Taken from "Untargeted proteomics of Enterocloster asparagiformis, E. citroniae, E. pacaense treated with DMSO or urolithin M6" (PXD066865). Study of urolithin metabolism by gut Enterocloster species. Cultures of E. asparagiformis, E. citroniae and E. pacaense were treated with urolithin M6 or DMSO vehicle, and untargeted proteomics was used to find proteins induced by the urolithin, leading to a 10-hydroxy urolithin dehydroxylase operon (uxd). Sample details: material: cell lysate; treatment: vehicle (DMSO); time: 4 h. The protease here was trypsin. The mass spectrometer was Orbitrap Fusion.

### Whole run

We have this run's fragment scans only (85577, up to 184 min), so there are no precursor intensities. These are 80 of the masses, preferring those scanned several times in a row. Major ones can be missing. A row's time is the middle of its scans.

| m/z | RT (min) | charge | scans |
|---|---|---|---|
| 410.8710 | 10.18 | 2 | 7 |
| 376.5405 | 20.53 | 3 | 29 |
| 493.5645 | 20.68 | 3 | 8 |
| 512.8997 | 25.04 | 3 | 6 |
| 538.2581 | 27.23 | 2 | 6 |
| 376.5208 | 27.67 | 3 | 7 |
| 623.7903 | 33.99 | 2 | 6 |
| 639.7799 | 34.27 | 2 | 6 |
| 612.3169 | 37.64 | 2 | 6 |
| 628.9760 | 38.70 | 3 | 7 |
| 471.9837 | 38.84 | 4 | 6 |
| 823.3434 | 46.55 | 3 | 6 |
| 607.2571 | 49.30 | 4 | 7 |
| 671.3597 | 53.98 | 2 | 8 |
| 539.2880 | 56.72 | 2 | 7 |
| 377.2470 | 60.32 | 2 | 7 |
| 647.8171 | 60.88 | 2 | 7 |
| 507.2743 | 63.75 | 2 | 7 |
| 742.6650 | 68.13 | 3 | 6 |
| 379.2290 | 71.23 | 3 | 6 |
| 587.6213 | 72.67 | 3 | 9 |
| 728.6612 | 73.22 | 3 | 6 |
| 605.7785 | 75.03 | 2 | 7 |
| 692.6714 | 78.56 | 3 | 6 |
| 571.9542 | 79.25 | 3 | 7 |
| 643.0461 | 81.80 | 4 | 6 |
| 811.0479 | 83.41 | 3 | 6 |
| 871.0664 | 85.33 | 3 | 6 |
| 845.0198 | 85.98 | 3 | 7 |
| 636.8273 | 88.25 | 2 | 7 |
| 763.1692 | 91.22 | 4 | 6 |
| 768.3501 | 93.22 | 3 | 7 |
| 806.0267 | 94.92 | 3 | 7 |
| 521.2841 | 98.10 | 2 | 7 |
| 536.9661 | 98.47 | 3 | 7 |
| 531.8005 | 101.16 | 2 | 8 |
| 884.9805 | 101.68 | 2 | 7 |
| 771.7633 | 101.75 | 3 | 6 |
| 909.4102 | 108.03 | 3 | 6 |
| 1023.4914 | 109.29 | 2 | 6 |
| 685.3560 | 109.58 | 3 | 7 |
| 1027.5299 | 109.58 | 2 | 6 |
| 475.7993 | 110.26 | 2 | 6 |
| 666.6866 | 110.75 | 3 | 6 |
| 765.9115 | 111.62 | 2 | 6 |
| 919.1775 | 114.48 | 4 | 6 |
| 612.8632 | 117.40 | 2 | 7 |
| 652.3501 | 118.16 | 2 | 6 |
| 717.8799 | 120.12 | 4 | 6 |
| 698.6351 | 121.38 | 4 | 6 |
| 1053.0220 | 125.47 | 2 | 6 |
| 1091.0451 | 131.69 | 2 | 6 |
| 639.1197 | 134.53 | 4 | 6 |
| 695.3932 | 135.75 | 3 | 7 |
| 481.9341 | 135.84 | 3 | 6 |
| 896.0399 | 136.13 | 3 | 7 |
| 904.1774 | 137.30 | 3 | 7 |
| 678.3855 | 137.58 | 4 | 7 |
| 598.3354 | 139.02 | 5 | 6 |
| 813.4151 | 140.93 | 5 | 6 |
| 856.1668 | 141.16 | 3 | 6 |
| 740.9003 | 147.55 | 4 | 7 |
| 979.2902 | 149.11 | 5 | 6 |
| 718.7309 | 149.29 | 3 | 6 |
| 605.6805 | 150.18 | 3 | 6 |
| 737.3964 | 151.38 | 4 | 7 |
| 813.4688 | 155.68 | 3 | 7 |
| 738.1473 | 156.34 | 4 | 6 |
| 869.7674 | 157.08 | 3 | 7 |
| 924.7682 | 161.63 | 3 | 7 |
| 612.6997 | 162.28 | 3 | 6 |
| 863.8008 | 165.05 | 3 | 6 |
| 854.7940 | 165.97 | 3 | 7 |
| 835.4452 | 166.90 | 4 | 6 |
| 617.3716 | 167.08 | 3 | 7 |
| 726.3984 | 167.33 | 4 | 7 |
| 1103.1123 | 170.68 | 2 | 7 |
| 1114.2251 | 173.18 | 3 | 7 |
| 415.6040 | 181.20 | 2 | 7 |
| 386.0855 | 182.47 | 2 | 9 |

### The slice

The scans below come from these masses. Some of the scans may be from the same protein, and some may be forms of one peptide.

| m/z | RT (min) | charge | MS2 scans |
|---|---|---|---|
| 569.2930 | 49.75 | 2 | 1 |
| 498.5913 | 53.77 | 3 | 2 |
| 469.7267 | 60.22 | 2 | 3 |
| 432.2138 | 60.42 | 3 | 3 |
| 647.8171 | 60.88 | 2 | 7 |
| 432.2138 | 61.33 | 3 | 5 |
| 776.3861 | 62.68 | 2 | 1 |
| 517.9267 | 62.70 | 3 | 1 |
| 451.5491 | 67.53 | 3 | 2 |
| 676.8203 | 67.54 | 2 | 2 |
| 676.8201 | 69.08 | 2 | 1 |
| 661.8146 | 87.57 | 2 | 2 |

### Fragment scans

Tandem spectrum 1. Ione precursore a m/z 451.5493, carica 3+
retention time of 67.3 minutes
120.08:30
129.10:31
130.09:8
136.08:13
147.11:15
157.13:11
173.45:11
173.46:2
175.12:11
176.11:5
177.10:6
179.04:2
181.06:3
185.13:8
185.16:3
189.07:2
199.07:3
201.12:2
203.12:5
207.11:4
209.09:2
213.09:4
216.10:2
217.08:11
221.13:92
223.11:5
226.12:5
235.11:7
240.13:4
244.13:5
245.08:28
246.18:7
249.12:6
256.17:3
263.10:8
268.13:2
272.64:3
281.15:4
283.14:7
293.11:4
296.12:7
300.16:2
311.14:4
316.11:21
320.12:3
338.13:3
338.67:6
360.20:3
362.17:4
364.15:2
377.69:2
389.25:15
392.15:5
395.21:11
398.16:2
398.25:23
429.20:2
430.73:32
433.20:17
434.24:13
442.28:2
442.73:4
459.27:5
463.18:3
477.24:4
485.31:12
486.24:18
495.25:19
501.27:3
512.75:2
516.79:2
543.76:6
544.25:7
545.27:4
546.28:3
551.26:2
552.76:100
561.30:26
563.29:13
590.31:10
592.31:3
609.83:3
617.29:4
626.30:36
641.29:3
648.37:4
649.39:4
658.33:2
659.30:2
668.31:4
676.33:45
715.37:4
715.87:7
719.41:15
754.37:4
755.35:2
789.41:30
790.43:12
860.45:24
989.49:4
What each peak is: -
Peptide matches: no reliable match

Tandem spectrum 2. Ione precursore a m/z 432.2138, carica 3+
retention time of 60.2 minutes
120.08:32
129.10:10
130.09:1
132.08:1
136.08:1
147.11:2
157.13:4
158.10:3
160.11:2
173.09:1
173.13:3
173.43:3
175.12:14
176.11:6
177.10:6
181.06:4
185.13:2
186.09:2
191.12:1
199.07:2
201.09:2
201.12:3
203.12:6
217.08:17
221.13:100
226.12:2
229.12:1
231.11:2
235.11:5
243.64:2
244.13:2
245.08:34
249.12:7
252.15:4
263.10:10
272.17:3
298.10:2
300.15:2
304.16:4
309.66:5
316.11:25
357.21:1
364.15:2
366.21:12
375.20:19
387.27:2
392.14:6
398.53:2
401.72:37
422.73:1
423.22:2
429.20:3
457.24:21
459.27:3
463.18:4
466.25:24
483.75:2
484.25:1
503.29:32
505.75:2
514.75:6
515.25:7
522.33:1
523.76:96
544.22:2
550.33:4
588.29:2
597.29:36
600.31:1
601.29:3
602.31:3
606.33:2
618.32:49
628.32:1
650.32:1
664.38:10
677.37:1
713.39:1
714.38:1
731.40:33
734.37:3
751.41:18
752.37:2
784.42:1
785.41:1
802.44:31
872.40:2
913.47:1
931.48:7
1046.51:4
What each peak is: y1 = 175.12; y2 = 304.16; y3 = 375.20; y4 = 503.29; y4^2+ = 252.15; y5 = 618.32; y5^2+ = 309.66; y6 = 731.40; y6^2+ = 366.21; y7 = 802.44; y7^2+ = 401.72; y8 = 931.48; y8^2+ = 466.25; y9 = 1046.51; y9^2+ = 523.76; y10^2+ = 597.29; y10^3+ = 398.53; b2 = 249.12; b3 = 364.15; y4-NH3^2+ = 243.64; y5-H2O = 600.31; y5-NH3 = 601.29; y6-H2O = 713.39; y6-NH3 = 714.38; y7-NH3 = 785.41; y8-H2O = 913.47; y8-H2O^2+ = 457.24; y9-H2O^2+ = 514.75; y9-NH3^2+ = 515.25; y10-H2O^2+ = 588.29; b2-H2O = 231.11; a2 = 221.13; int(AL-CO) = 157.13; int(EA-CO) = 173.09; int(AL) = 185.13; int(EA) = 201.09; int(LD-CO) = 201.12; int(DE-CO) = 217.08; int(LD) = 229.12; int(FD-CO) = 235.11; int(DK) = 244.13; int(DE) = 245.08; int(FD) = 263.10; int(DEA-H2O) = 298.10; int(ALD) = 300.15; int(DEA) = 316.11; int(FDE) = 392.14; int(DEAL) = 429.20; int(FDEA) = 463.18; imm F = 120.08
Peptide matches:
1. TFDEALDKAER - 0.99

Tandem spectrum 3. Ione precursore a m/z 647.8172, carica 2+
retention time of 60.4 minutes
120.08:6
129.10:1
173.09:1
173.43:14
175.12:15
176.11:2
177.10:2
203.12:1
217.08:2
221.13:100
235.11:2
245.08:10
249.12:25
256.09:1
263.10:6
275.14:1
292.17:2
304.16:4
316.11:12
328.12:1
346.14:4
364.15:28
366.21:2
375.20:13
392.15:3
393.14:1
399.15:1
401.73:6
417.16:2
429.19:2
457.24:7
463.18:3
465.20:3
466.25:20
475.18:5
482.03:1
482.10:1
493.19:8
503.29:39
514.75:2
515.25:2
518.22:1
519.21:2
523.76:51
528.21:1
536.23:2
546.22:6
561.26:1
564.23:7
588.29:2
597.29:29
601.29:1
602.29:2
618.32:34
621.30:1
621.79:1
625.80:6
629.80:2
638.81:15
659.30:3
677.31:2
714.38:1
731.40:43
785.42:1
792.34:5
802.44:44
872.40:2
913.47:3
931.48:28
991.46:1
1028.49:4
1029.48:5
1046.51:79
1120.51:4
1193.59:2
The same neutral mass as scan 2, in a different charge state and at about the same time. The peaks in common include scan 2's y6^2+, y7, y7^2+, y8, y8^2+, y9, y9^2+ and y10^2+.
What each peak is: y1 = 175.12; y2 = 304.16; y3 = 375.20; y4 = 503.29; y5 = 618.32; y6 = 731.40; y6^2+ = 366.21; y7 = 802.44; y7^2+ = 401.73; y8 = 931.48; y8^2+ = 466.25; y9 = 1046.51; y9^2+ = 523.76; y10 = 1193.59; y10^2+ = 597.29; b2 = 249.12; b3 = 364.15; b4 = 493.19; b5 = 564.23; b6 = 677.31; b7 = 792.34; b10 = 1120.51; y5-NH3 = 601.29; y6-NH3 = 714.38; y7-NH3 = 785.42; y8-H2O = 913.47; y8-H2O^2+ = 457.24; y9-H2O = 1028.49; y9-NH3 = 1029.48; y9-H2O^2+ = 514.75; y10-H2O^2+ = 588.29; b3-H2O = 346.14; b4-H2O = 475.18; b5-H2O = 546.22; b6-H2O = 659.30; a2 = 221.13; a4 = 465.20; a5 = 536.23; precursor-H2O^2+ = 638.81; int(DE-CO) = 217.08; int(FD-CO) = 235.11; int(DE) = 245.08; int(FD) = 263.10; int(DEA) = 316.11; int(FDE) = 392.15; int(DEAL) = 429.19; int(FDEA) = 463.18; imm F = 120.08; y9-H2O^2+ isotope = 515.25
Peptide matches:
1. TFDEALDKAER - 0.99

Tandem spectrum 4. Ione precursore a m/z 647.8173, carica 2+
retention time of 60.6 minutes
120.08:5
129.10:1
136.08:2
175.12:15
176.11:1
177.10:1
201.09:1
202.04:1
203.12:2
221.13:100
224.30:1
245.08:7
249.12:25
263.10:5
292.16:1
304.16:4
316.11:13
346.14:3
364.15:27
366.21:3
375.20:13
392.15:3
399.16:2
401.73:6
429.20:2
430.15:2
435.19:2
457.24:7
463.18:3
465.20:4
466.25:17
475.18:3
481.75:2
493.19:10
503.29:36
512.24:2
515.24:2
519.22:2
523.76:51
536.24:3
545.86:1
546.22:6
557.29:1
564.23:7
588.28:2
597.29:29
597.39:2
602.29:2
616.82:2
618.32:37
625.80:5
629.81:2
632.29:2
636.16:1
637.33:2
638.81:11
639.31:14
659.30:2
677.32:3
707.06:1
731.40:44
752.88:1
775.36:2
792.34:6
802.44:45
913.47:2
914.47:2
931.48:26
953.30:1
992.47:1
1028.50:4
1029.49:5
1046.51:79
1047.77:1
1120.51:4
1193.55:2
Same precursor as scan 3 and at about the same time. Shared peaks include scan 3's y6^2+, y7, y7^2+, y8, y8^2+, y9, y9^2+ and y10^2+.
What each peak is: y1 = 175.12; y2 = 304.16; y3 = 375.20; y4 = 503.29; y5 = 618.32; y6 = 731.40; y6^2+ = 366.21; y7 = 802.44; y7^2+ = 401.73; y8 = 931.48; y8^2+ = 466.25; y9 = 1046.51; y9^2+ = 523.76; y10^2+ = 597.29; b2 = 249.12; b3 = 364.15; b4 = 493.19; b5 = 564.23; b6 = 677.32; b7 = 792.34; b10 = 1120.51; y8-H2O = 913.47; y8-H2O^2+ = 457.24; y9-H2O = 1028.50; y9-NH3 = 1029.49; y9-NH3^2+ = 515.24; y10-H2O^2+ = 588.28; b3-H2O = 346.14; b4-H2O = 475.18; b5-H2O = 546.22; b6-H2O = 659.30; a2 = 221.13; a4 = 465.20; a5 = 536.24; precursor-H2O^2+ = 638.81; int(EA) = 201.09; int(DE) = 245.08; int(FD) = 263.10; int(DEA) = 316.11; int(FDE) = 392.15; int(DEAL) = 429.20; int(FDEA) = 463.18; imm F = 120.08; precursor-H2O^2+ isotope = 639.31; y8-H2O isotope = 914.47
Peptide matches:
1. TFDEALDKAER - 0.99

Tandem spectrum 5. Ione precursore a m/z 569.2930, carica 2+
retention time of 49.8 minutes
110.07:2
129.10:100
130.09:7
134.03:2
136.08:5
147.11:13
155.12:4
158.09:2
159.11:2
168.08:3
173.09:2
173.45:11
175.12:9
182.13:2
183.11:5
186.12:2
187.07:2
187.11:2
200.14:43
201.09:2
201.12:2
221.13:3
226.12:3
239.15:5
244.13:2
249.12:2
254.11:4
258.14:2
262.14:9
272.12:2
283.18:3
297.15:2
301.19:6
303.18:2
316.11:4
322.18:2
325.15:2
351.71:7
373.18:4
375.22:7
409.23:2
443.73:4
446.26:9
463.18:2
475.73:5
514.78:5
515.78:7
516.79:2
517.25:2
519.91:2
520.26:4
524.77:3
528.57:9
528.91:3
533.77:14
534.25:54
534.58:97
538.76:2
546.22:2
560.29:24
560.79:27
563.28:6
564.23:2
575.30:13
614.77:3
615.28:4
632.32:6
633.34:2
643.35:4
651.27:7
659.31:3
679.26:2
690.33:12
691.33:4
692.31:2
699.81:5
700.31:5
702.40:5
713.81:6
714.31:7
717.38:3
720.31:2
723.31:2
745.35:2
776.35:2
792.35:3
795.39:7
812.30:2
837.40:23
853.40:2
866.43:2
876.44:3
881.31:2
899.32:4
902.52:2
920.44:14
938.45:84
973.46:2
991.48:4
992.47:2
What each peak is: y1 = 147.11; y2 = 262.14; y3 = 375.22; y4 = 446.26; y5 = 575.30; y6 = 690.33; y7 = 837.40; y8 = 938.45; y9^2+ = 533.77; b2 = 200.14; b3 = 301.19; b5 = 563.28; b9 = 991.48; y1-H2O = 129.10; y1-NH3 = 130.09; y2-H2O = 244.13; y8-H2O = 920.44; y9-H2O^2+ = 524.77; b2-H2O = 182.13; b2-NH3 = 183.11; b3-H2O = 283.18; b7-H2O = 745.35; b7-H2O^2+ = 373.18; b9-H2O = 973.46; precursor-H2O^2+ = 560.29; int(TF-CO) = 221.13; int(TF) = 249.12; int(DEA) = 316.11; int(FDEA) = 463.18; precursor-H2O^2+ isotope = 560.79
Peptide matches:
1. AKTFDEALDK - 0.99
Another precursor seems to contribute: EAAAYDEAAVK, charge 2, m/z 569.27; its peaks: b2 = 201.09; b3 = 272.12; y6 = 632.32; y7 = 795.39; y8 = 866.43

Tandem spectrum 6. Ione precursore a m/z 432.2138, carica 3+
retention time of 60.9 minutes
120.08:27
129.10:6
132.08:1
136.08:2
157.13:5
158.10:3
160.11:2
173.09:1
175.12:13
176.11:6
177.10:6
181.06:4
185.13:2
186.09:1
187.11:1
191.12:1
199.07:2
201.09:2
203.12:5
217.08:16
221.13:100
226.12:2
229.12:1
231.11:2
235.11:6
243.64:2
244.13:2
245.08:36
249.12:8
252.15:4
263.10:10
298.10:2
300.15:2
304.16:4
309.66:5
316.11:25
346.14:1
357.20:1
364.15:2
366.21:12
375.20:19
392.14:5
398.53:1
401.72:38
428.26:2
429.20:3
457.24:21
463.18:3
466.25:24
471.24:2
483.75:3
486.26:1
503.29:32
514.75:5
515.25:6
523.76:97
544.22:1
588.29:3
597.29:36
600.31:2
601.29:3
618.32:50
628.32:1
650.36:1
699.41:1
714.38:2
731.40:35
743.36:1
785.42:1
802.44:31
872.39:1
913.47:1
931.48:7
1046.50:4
Same precursor as scan 2. Recurring here: that scan's y7, y7^2+, y8, y8^2+, y9, y9^2+, y10^2+ and y10^3+.
What each peak is: y1 = 175.12; y2 = 304.16; y3 = 375.20; y4 = 503.29; y4^2+ = 252.15; y5 = 618.32; y5^2+ = 309.66; y6 = 731.40; y6^2+ = 366.21; y7 = 802.44; y7^2+ = 401.72; y8 = 931.48; y8^2+ = 466.25; y9 = 1046.50; y9^2+ = 523.76; y10^2+ = 597.29; y10^3+ = 398.53; b2 = 249.12; b3 = 364.15; y4-NH3 = 486.26; y4-NH3^2+ = 243.64; y5-H2O = 600.31; y5-NH3 = 601.29; y6-NH3 = 714.38; y6-H2O^2+ = 357.20; y7-NH3 = 785.42; y8-H2O = 913.47; y8-H2O^2+ = 457.24; y9-H2O^2+ = 514.75; y9-NH3^2+ = 515.25; y10-H2O^2+ = 588.29; b2-H2O = 231.11; b3-H2O = 346.14; a2 = 221.13; int(AL-CO) = 157.13; int(EA-CO) = 173.09; int(AL) = 185.13; int(EA) = 201.09; int(DE-CO) = 217.08; int(LD) = 229.12; int(FD-CO) = 235.11; int(DK) = 244.13; int(DE) = 245.08; int(FD) = 263.10; int(DEA-H2O) = 298.10; int(ALD) = 300.15; int(DEA) = 316.11; int(FDE) = 392.14; int(DEAL) = 429.20; int(FDEA) = 463.18; imm F = 120.08
Peptide matches:
1. TFDEALDKAER - 0.99

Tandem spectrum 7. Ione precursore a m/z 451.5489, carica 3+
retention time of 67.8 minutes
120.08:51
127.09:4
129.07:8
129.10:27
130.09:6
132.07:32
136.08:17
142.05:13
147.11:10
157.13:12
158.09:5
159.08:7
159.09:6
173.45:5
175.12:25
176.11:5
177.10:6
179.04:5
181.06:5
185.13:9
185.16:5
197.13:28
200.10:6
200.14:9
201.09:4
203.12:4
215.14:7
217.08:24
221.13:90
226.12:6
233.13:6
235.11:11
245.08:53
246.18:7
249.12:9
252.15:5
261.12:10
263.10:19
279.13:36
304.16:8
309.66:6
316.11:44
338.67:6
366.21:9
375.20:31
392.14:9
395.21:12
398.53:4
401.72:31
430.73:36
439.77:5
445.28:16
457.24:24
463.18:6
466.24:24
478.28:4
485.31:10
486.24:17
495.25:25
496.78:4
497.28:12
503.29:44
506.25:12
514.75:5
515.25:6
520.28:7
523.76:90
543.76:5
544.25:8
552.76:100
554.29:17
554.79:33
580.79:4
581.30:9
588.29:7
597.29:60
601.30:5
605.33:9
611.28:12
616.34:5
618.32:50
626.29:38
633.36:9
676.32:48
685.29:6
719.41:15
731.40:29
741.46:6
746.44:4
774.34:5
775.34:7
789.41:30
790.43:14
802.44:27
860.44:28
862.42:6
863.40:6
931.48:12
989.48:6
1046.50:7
What each peak is: -
Peptide matches: no confident match

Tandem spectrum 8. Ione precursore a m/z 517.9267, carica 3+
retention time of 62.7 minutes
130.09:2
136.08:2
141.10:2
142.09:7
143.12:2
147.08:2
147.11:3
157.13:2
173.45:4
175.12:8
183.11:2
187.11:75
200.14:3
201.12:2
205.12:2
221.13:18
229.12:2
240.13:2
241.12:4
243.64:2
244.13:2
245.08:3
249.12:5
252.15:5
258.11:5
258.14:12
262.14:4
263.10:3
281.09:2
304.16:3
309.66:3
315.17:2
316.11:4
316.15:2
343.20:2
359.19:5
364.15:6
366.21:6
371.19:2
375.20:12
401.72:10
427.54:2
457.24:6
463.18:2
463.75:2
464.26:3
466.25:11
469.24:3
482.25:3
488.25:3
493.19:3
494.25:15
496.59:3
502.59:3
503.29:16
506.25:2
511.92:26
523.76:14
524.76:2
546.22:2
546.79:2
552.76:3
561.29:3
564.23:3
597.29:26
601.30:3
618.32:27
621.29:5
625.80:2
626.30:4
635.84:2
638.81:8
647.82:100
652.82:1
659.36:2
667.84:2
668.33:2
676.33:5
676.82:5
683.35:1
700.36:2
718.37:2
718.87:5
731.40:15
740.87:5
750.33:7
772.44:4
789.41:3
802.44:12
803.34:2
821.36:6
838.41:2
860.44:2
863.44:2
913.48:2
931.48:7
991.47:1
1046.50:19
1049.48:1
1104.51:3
Relative to scan 4, this peptide measures about 257.14 Da heavier. Shared peaks include scan 4's y6^2+, y7, y7^2+, y8, y8^2+, y9, y9^2+ and y10^2+. Moved by the same mass: scan 4's b3 to 621.29 (b5 here), b4 to 750.33 (b6 here), b5 to 821.36 (b7 here), b7 to 1049.48 (b9 here).
What each peak is: y1 = 175.12; y2 = 304.16; y3 = 375.20; y4 = 503.29; y4^2+ = 252.15; y5 = 618.32; y5^2+ = 309.66; y6 = 731.40; y6^2+ = 366.21; y7 = 802.44; y7^2+ = 401.72; y8 = 931.48; y8^2+ = 466.25; y9 = 1046.50; y9^2+ = 523.76; y10^2+ = 597.29; y11^2+ = 647.82; y12^2+ = 740.87; y12^3+ = 494.25; b2 = 258.14; b3 = 359.19; b5 = 621.29; b6 = 750.33; b7 = 821.36; b9 = 1049.48; y4-NH3^2+ = 243.64; y8-H2O = 913.48; y8-H2O^2+ = 457.24; y11-H2O^2+ = 638.81; b2-H2O = 240.13; b2-NH3 = 241.12; b4-H2O = 488.25; precursor-H2O^3+ = 511.92; int(KA) = 200.14; int(LD-CO) = 201.12; int(TF-CO) = 221.13; int(LD) = 229.12; int(DK) = 244.13; int(DE) = 245.08; int(TF) = 249.12; int(FD) = 263.10; int(DKA) = 315.17; int(DEA) = 316.11; int(TFD) = 364.15; int(FDEA) = 463.18; int(TFDE) = 493.19
Peptide matches:
1. AK[+58.0055]TFDEALDKAER - 0.75

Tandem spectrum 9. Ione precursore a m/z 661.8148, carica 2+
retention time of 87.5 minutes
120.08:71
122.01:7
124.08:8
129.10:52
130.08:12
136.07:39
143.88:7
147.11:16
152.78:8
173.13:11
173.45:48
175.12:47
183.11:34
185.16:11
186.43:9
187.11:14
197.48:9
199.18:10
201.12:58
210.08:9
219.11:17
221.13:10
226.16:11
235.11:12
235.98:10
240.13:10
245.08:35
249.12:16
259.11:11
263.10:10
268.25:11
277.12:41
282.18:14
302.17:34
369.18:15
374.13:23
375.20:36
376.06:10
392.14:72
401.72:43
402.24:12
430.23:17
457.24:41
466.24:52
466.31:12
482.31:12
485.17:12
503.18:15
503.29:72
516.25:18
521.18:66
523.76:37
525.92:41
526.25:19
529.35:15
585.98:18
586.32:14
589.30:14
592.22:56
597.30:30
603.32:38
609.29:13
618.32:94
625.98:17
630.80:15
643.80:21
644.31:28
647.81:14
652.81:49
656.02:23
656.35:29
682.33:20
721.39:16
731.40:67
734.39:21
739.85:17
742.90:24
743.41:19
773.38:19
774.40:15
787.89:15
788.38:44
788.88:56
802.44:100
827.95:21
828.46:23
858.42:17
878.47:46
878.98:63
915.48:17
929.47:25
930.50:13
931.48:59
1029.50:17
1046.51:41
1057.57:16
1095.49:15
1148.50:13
Compared with scan 4, this peptide measures about 27.99 Da heavier. Recurring here: that scan's y6, y7, y7^2+, y8, y8^2+, y9, y9^2+ and y10^2+. Moved by the same mass: scan 4's b2 to 277.12, b3 to 392.14, b4 to 521.18, b5 to 592.22, b10 to 1148.50.
What each peak is: y1 = 175.12; y3 = 375.20; y4 = 503.29; y5 = 618.32; y6 = 731.40; y7 = 802.44; y7^2+ = 401.72; y8 = 931.48; y8^2+ = 466.24; y9 = 1046.51; y9^2+ = 523.76; y10^2+ = 597.30; b2 = 277.12; b3 = 392.14; b4 = 521.18; b5 = 592.22; b10 = 1148.50; y8-H2O^2+ = 457.24; b2-H2O = 259.11; b3-H2O = 374.13; b4-H2O = 503.18; a2 = 249.12; precursor-H2O^2+ = 652.81; int(FD-CO) = 235.11; int(DE) = 245.08; int(FD) = 263.10; imm F = 120.08
Peptide matches:
1. [+27.9949]-TFDEALDKAER - 0.70
2. T[+27.9949]FDEALDKAER - 0.20
The site of the modification is ambiguous.

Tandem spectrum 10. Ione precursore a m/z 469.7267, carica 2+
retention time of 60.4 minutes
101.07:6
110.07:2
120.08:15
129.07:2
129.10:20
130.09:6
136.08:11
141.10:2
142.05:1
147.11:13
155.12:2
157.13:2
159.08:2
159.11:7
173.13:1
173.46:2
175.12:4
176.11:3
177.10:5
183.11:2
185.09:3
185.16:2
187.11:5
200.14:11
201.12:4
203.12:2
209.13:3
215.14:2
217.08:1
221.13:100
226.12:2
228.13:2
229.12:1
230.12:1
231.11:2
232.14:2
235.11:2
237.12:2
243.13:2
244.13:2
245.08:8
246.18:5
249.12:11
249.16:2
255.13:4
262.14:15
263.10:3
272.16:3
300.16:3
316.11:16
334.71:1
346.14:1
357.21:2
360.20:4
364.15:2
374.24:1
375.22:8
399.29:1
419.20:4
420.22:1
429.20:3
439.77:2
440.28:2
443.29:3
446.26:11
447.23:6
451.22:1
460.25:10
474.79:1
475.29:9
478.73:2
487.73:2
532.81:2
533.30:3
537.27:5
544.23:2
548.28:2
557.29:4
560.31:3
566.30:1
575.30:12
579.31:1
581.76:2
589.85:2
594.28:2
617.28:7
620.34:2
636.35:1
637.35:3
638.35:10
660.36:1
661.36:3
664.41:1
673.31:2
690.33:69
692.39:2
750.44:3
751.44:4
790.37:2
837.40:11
Against scan 5, the neutral mass is about 199.13 Da lighter. Shared peaks include scan 5's y1, y2, y3, y4, y5, y6 and y7. Moved by the same mass: that scan's b5 to 364.15 (b3 here).
What each peak is: y1 = 147.11; y2 = 262.14; y3 = 375.22; y4 = 446.26; y5 = 575.30; y6 = 690.33; y7 = 837.40; y7^2+ = 419.20; b2 = 249.12; b3 = 364.15; y1-H2O = 129.10; y1-NH3 = 130.09; y2-H2O = 244.13; y3-H2O = 357.21; y5-H2O = 557.29; y6-NH3 = 673.31; b2-H2O = 231.11; b3-H2O = 346.14; a2 = 221.13; int(LD-CO) = 201.12; int(DE-CO) = 217.08; int(LD) = 229.12; int(FD-CO) = 235.11; int(DE) = 245.08; int(FD) = 263.10; int(ALD) = 300.16; int(DEA) = 316.11; int(DEAL) = 429.20; imm F = 120.08
Peptide matches:
1. TFDEALDK - 0.99

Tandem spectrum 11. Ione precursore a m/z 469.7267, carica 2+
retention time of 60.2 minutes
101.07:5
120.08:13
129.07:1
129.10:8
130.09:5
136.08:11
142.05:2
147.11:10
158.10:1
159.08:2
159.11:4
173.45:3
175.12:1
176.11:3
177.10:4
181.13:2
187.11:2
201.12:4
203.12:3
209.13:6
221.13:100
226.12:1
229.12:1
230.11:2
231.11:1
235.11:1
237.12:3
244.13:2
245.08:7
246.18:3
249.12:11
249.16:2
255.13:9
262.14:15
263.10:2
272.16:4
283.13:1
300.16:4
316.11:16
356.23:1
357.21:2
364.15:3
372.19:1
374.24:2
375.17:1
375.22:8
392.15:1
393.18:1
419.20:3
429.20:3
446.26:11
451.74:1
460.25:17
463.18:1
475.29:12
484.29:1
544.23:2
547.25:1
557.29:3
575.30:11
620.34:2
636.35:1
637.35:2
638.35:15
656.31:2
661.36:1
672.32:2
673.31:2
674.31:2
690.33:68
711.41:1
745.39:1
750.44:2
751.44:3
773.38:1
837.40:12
Same precursor as scan 10 and at about the same time. The peaks in common include that scan's y1, y2, y3, y4, y5, y6, y7 and y7^2+.
What each peak is: y1 = 147.11; y2 = 262.14; y3 = 375.22; y4 = 446.26; y5 = 575.30; y6 = 690.33; y7 = 837.40; y7^2+ = 419.20; b2 = 249.12; b3 = 364.15; y1-H2O = 129.10; y1-NH3 = 130.09; y2-H2O = 244.13; y3-H2O = 357.21; y5-H2O = 557.29; y6-H2O = 672.32; y6-NH3 = 673.31; b2-H2O = 231.11; a2 = 221.13; int(LD-CO) = 201.12; int(LD) = 229.12; int(FD-CO) = 235.11; int(DE) = 245.08; int(FD) = 263.10; int(ALD) = 300.16; int(DEA) = 316.11; int(FDE) = 392.15; int(DEAL) = 429.20; int(FDEA) = 463.18; imm F = 120.08
Peptide matches:
1. TFDEALDK - 0.99

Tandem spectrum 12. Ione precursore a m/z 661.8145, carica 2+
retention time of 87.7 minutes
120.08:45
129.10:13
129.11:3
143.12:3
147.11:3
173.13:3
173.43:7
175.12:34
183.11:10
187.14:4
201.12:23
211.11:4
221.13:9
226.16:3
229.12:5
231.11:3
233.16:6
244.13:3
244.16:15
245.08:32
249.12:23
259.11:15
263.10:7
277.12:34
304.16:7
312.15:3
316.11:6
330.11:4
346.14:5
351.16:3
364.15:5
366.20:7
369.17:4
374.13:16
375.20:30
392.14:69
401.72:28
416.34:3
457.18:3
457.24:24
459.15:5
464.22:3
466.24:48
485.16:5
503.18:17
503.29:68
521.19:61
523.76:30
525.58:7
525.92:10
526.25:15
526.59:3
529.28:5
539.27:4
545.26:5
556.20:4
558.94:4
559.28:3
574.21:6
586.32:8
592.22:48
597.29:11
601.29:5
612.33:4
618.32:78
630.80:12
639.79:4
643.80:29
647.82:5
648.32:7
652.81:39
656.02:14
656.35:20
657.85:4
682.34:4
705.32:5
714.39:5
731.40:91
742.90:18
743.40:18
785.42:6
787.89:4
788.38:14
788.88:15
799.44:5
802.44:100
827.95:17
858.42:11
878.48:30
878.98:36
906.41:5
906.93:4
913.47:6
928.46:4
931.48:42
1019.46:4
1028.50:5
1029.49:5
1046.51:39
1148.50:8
Compared with scan 4, the neutral mass is about 27.99 Da heavier. The peaks in common include scan 4's y6^2+, y7, y7^2+, y8, y8^2+, y9, y9^2+ and y10^2+. Shifted by that mass: scan 4's b2 to 277.12, b3 to 392.14, b4 to 521.19, b5 to 592.22, b10 to 1148.50.
What each peak is: y1 = 175.12; y2 = 304.16; y3 = 375.20; y4 = 503.29; y5 = 618.32; y6 = 731.40; y6^2+ = 366.20; y7 = 802.44; y7^2+ = 401.72; y8 = 931.48; y8^2+ = 466.24; y9 = 1046.51; y9^2+ = 523.76; y10^2+ = 597.29; b2 = 277.12; b3 = 392.14; b4 = 521.19; b5 = 592.22; b9 = 1019.46; b10 = 1148.50; y5-NH3 = 601.29; y7-NH3 = 785.42; y8-H2O = 913.47; y8-H2O^2+ = 457.24; y9-H2O = 1028.50; b2-H2O = 259.11; b3-H2O = 374.13; b4-H2O = 503.18; b5-H2O = 574.21; a2 = 249.12; a3 = 364.15; precursor-H2O^2+ = 652.81; int(LD-CO) = 201.12; int(LD) = 229.12; int(DK) = 244.13; int(DE) = 245.08; int(FD) = 263.10; int(DEA) = 316.11; imm F = 120.08
Peptide matches:
1. [+27.9949]-TFDEALDKAER - 0.80
2. T[+27.9949]FDEALDKAER - 0.10
The site of the modification is ambiguous.

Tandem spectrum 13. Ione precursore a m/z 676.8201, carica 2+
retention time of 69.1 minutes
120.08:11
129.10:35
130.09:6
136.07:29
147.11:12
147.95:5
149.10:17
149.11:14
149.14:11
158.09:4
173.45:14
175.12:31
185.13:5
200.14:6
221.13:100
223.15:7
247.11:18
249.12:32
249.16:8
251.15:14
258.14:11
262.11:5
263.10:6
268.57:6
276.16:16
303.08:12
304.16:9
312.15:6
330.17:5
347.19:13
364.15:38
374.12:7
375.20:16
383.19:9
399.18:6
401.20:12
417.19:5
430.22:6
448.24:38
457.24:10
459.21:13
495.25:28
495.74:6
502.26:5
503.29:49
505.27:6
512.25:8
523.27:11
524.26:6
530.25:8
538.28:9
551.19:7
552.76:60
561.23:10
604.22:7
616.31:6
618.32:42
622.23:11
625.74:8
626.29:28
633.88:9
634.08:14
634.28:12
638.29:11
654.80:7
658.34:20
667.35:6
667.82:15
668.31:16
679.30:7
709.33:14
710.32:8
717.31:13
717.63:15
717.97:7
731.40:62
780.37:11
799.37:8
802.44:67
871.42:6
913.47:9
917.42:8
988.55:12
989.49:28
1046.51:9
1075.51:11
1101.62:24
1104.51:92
What each peak is: -
Peptide matches: not identified

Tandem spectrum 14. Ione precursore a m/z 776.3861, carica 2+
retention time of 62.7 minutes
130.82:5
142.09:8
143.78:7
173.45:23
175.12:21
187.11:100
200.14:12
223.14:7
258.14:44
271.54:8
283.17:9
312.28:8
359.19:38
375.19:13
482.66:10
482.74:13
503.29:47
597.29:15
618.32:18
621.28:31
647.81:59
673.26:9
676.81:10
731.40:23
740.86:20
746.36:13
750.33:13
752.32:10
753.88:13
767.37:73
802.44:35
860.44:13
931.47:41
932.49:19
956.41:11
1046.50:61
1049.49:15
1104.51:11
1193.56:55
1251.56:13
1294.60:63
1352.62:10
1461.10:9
Relative to scan 4, the neutral mass is about 257.14 Da heavier. The peaks in common include scan 4's y3, y4, y5, y6, y7, y8, y9 and y10^2+. Shifted by that mass: that scan's b3 to 621.28 (b5 here), b4 to 750.33 (b6 here).
What each peak is: y1 = 175.12; y3 = 375.19; y4 = 503.29; y5 = 618.32; y6 = 731.40; y7 = 802.44; y8 = 931.47; y9 = 1046.50; y10 = 1193.56; y10^2+ = 597.29; y11 = 1294.60; y11^2+ = 647.81; y12^2+ = 740.86; b2 = 258.14; b3 = 359.19; b5 = 621.28; b6 = 750.33; precursor-H2O^2+ = 767.37; int(KA) = 200.14
Peptide matches:
1. AK[+58.0055]TFDEALDKAER - 0.75

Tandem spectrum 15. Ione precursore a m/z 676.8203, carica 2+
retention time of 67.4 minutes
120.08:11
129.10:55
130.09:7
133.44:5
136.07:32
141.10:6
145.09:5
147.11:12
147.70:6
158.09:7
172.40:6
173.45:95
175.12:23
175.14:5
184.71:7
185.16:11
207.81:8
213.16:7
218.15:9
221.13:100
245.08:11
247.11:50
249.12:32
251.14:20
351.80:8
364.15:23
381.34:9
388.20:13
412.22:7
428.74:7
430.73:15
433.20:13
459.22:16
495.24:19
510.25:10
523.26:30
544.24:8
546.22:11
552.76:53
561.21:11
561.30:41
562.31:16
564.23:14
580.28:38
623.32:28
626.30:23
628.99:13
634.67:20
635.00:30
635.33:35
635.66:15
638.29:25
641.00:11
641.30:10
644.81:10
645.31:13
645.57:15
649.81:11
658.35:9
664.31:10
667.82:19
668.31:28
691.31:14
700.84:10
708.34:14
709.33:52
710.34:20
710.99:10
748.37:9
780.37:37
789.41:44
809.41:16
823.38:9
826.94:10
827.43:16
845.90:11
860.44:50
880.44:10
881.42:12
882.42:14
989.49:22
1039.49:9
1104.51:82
What each peak is: y1 = 175.12; y4 = 561.30; y6 = 789.41; y7 = 860.44; y7^2+ = 430.73; y8 = 989.49; y8^2+ = 495.24; y9 = 1104.51; y9^2+ = 552.76; y10^2+ = 626.30; b2 = 249.12; b3 = 364.15; b5 = 564.23; y1-NH3 = 158.09; b5-H2O = 546.22; a2 = 221.13; precursor-H2O^2+ = 667.82; precursor-NH3^2+ = 668.31; imm F = 120.08
Peptide matches:
1. TFDEALDK[+58.0055]AER - 0.45

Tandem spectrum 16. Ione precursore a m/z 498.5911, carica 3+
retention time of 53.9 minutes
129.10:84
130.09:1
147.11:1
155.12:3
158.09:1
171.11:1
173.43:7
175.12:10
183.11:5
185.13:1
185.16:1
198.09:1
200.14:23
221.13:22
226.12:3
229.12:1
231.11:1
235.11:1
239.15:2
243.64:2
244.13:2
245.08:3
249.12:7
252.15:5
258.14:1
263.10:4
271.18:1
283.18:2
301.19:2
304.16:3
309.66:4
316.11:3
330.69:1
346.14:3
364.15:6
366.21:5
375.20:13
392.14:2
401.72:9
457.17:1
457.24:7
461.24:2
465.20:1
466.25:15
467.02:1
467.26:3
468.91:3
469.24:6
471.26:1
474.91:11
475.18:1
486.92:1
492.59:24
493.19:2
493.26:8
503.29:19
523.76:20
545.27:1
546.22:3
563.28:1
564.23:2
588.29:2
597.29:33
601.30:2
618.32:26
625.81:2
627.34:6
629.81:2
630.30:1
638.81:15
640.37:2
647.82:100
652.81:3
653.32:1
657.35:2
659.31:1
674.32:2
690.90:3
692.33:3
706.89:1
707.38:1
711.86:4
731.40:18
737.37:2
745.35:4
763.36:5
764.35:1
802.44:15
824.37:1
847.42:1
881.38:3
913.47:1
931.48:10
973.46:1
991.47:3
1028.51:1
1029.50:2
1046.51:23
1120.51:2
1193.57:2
Against scan 4, this peptide measures about 199.13 Da heavier. Shared peaks include scan 4's y6^2+, y7, y7^2+, y8, y8^2+, y9, y9^2+ and y10^2+. Moved by the same mass: that scan's b3 to 563.28 (b5 here), b4 to 692.33 (b6 here), b5 to 763.36 (b7 here), b7 to 991.47 (b9 here).
What each peak is: y1 = 175.12; y2 = 304.16; y3 = 375.20; y4 = 503.29; y4^2+ = 252.15; y5 = 618.32; y5^2+ = 309.66; y6 = 731.40; y6^2+ = 366.21; y7 = 802.44; y7^2+ = 401.72; y8 = 931.48; y8^2+ = 466.25; y9 = 1046.51; y9^2+ = 523.76; y10 = 1193.57; y10^2+ = 597.29; y11^2+ = 647.82; y12^2+ = 711.86; y12^3+ = 474.91; b2 = 200.14; b3 = 301.19; b5 = 563.28; b6 = 692.33; b7 = 763.36; b9 = 991.47; y1-NH3 = 158.09; y4-NH3^2+ = 243.64; y8-H2O = 913.47; y8-H2O^2+ = 457.24; y9-H2O = 1028.51; y10-H2O^2+ = 588.29; y11-H2O^2+ = 638.81; b2-NH3 = 183.11; b3-H2O = 283.18; b5-H2O = 545.27; b6-H2O = 674.32; b7-H2O = 745.35; b9-H2O = 973.46; precursor-H2O^3+ = 492.59; int(AL) = 185.13; int(TF-CO) = 221.13; int(LD) = 229.12; int(TF-H2O) = 231.11; int(FD-CO) = 235.11; int(DK) = 244.13; int(DE) = 245.08; int(TF) = 249.12; int(FD) = 263.10; int(DEA) = 316.11; int(TFD-H2O) = 346.14; int(TFD) = 364.15; int(FDE) = 392.14; int(TFDE) = 493.19
Peptide matches:
1. AKTFDEALDKAER - 0.99

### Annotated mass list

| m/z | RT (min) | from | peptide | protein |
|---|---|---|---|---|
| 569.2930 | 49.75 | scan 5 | AKTFDEALDK | adhE |
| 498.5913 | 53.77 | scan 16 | AKTFDEALDKAER | adhE |
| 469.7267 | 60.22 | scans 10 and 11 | TFDEALDK | adhE |
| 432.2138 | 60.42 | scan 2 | TFDEALDKAER | adhE |
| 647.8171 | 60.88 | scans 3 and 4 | TFDEALDKAER | adhE |
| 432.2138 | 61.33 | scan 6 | TFDEALDKAER | adhE |
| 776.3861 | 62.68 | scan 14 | AK[+58.0055]TFDEALDKAER (uncertain) | adhE, if the peptide is right |
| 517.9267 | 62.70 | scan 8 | AK[+58.0055]TFDEALDKAER (uncertain) | adhE, if the peptide is right |
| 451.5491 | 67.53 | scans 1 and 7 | unassigned | - |
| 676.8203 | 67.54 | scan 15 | TFDEALDK[+58.0055]AER (only a guess) | adhE, if the peptide is right |
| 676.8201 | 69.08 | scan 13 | unassigned | - |
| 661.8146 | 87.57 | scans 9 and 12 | [+27.9949]-TFDEALDKAER (site uncertain) | adhE |

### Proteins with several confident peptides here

- Scans 2, 3, 4, 5, 6, 9, 10, 11, 12 and 16: 4 peptides of Aldehyde-alcohol dehydrogenase (adhE, A0ABV1D561, Enterocloster hominis). These scans cover residues 354-366 of its 870 residues. Scans 8, 14 and 15 may belong here too.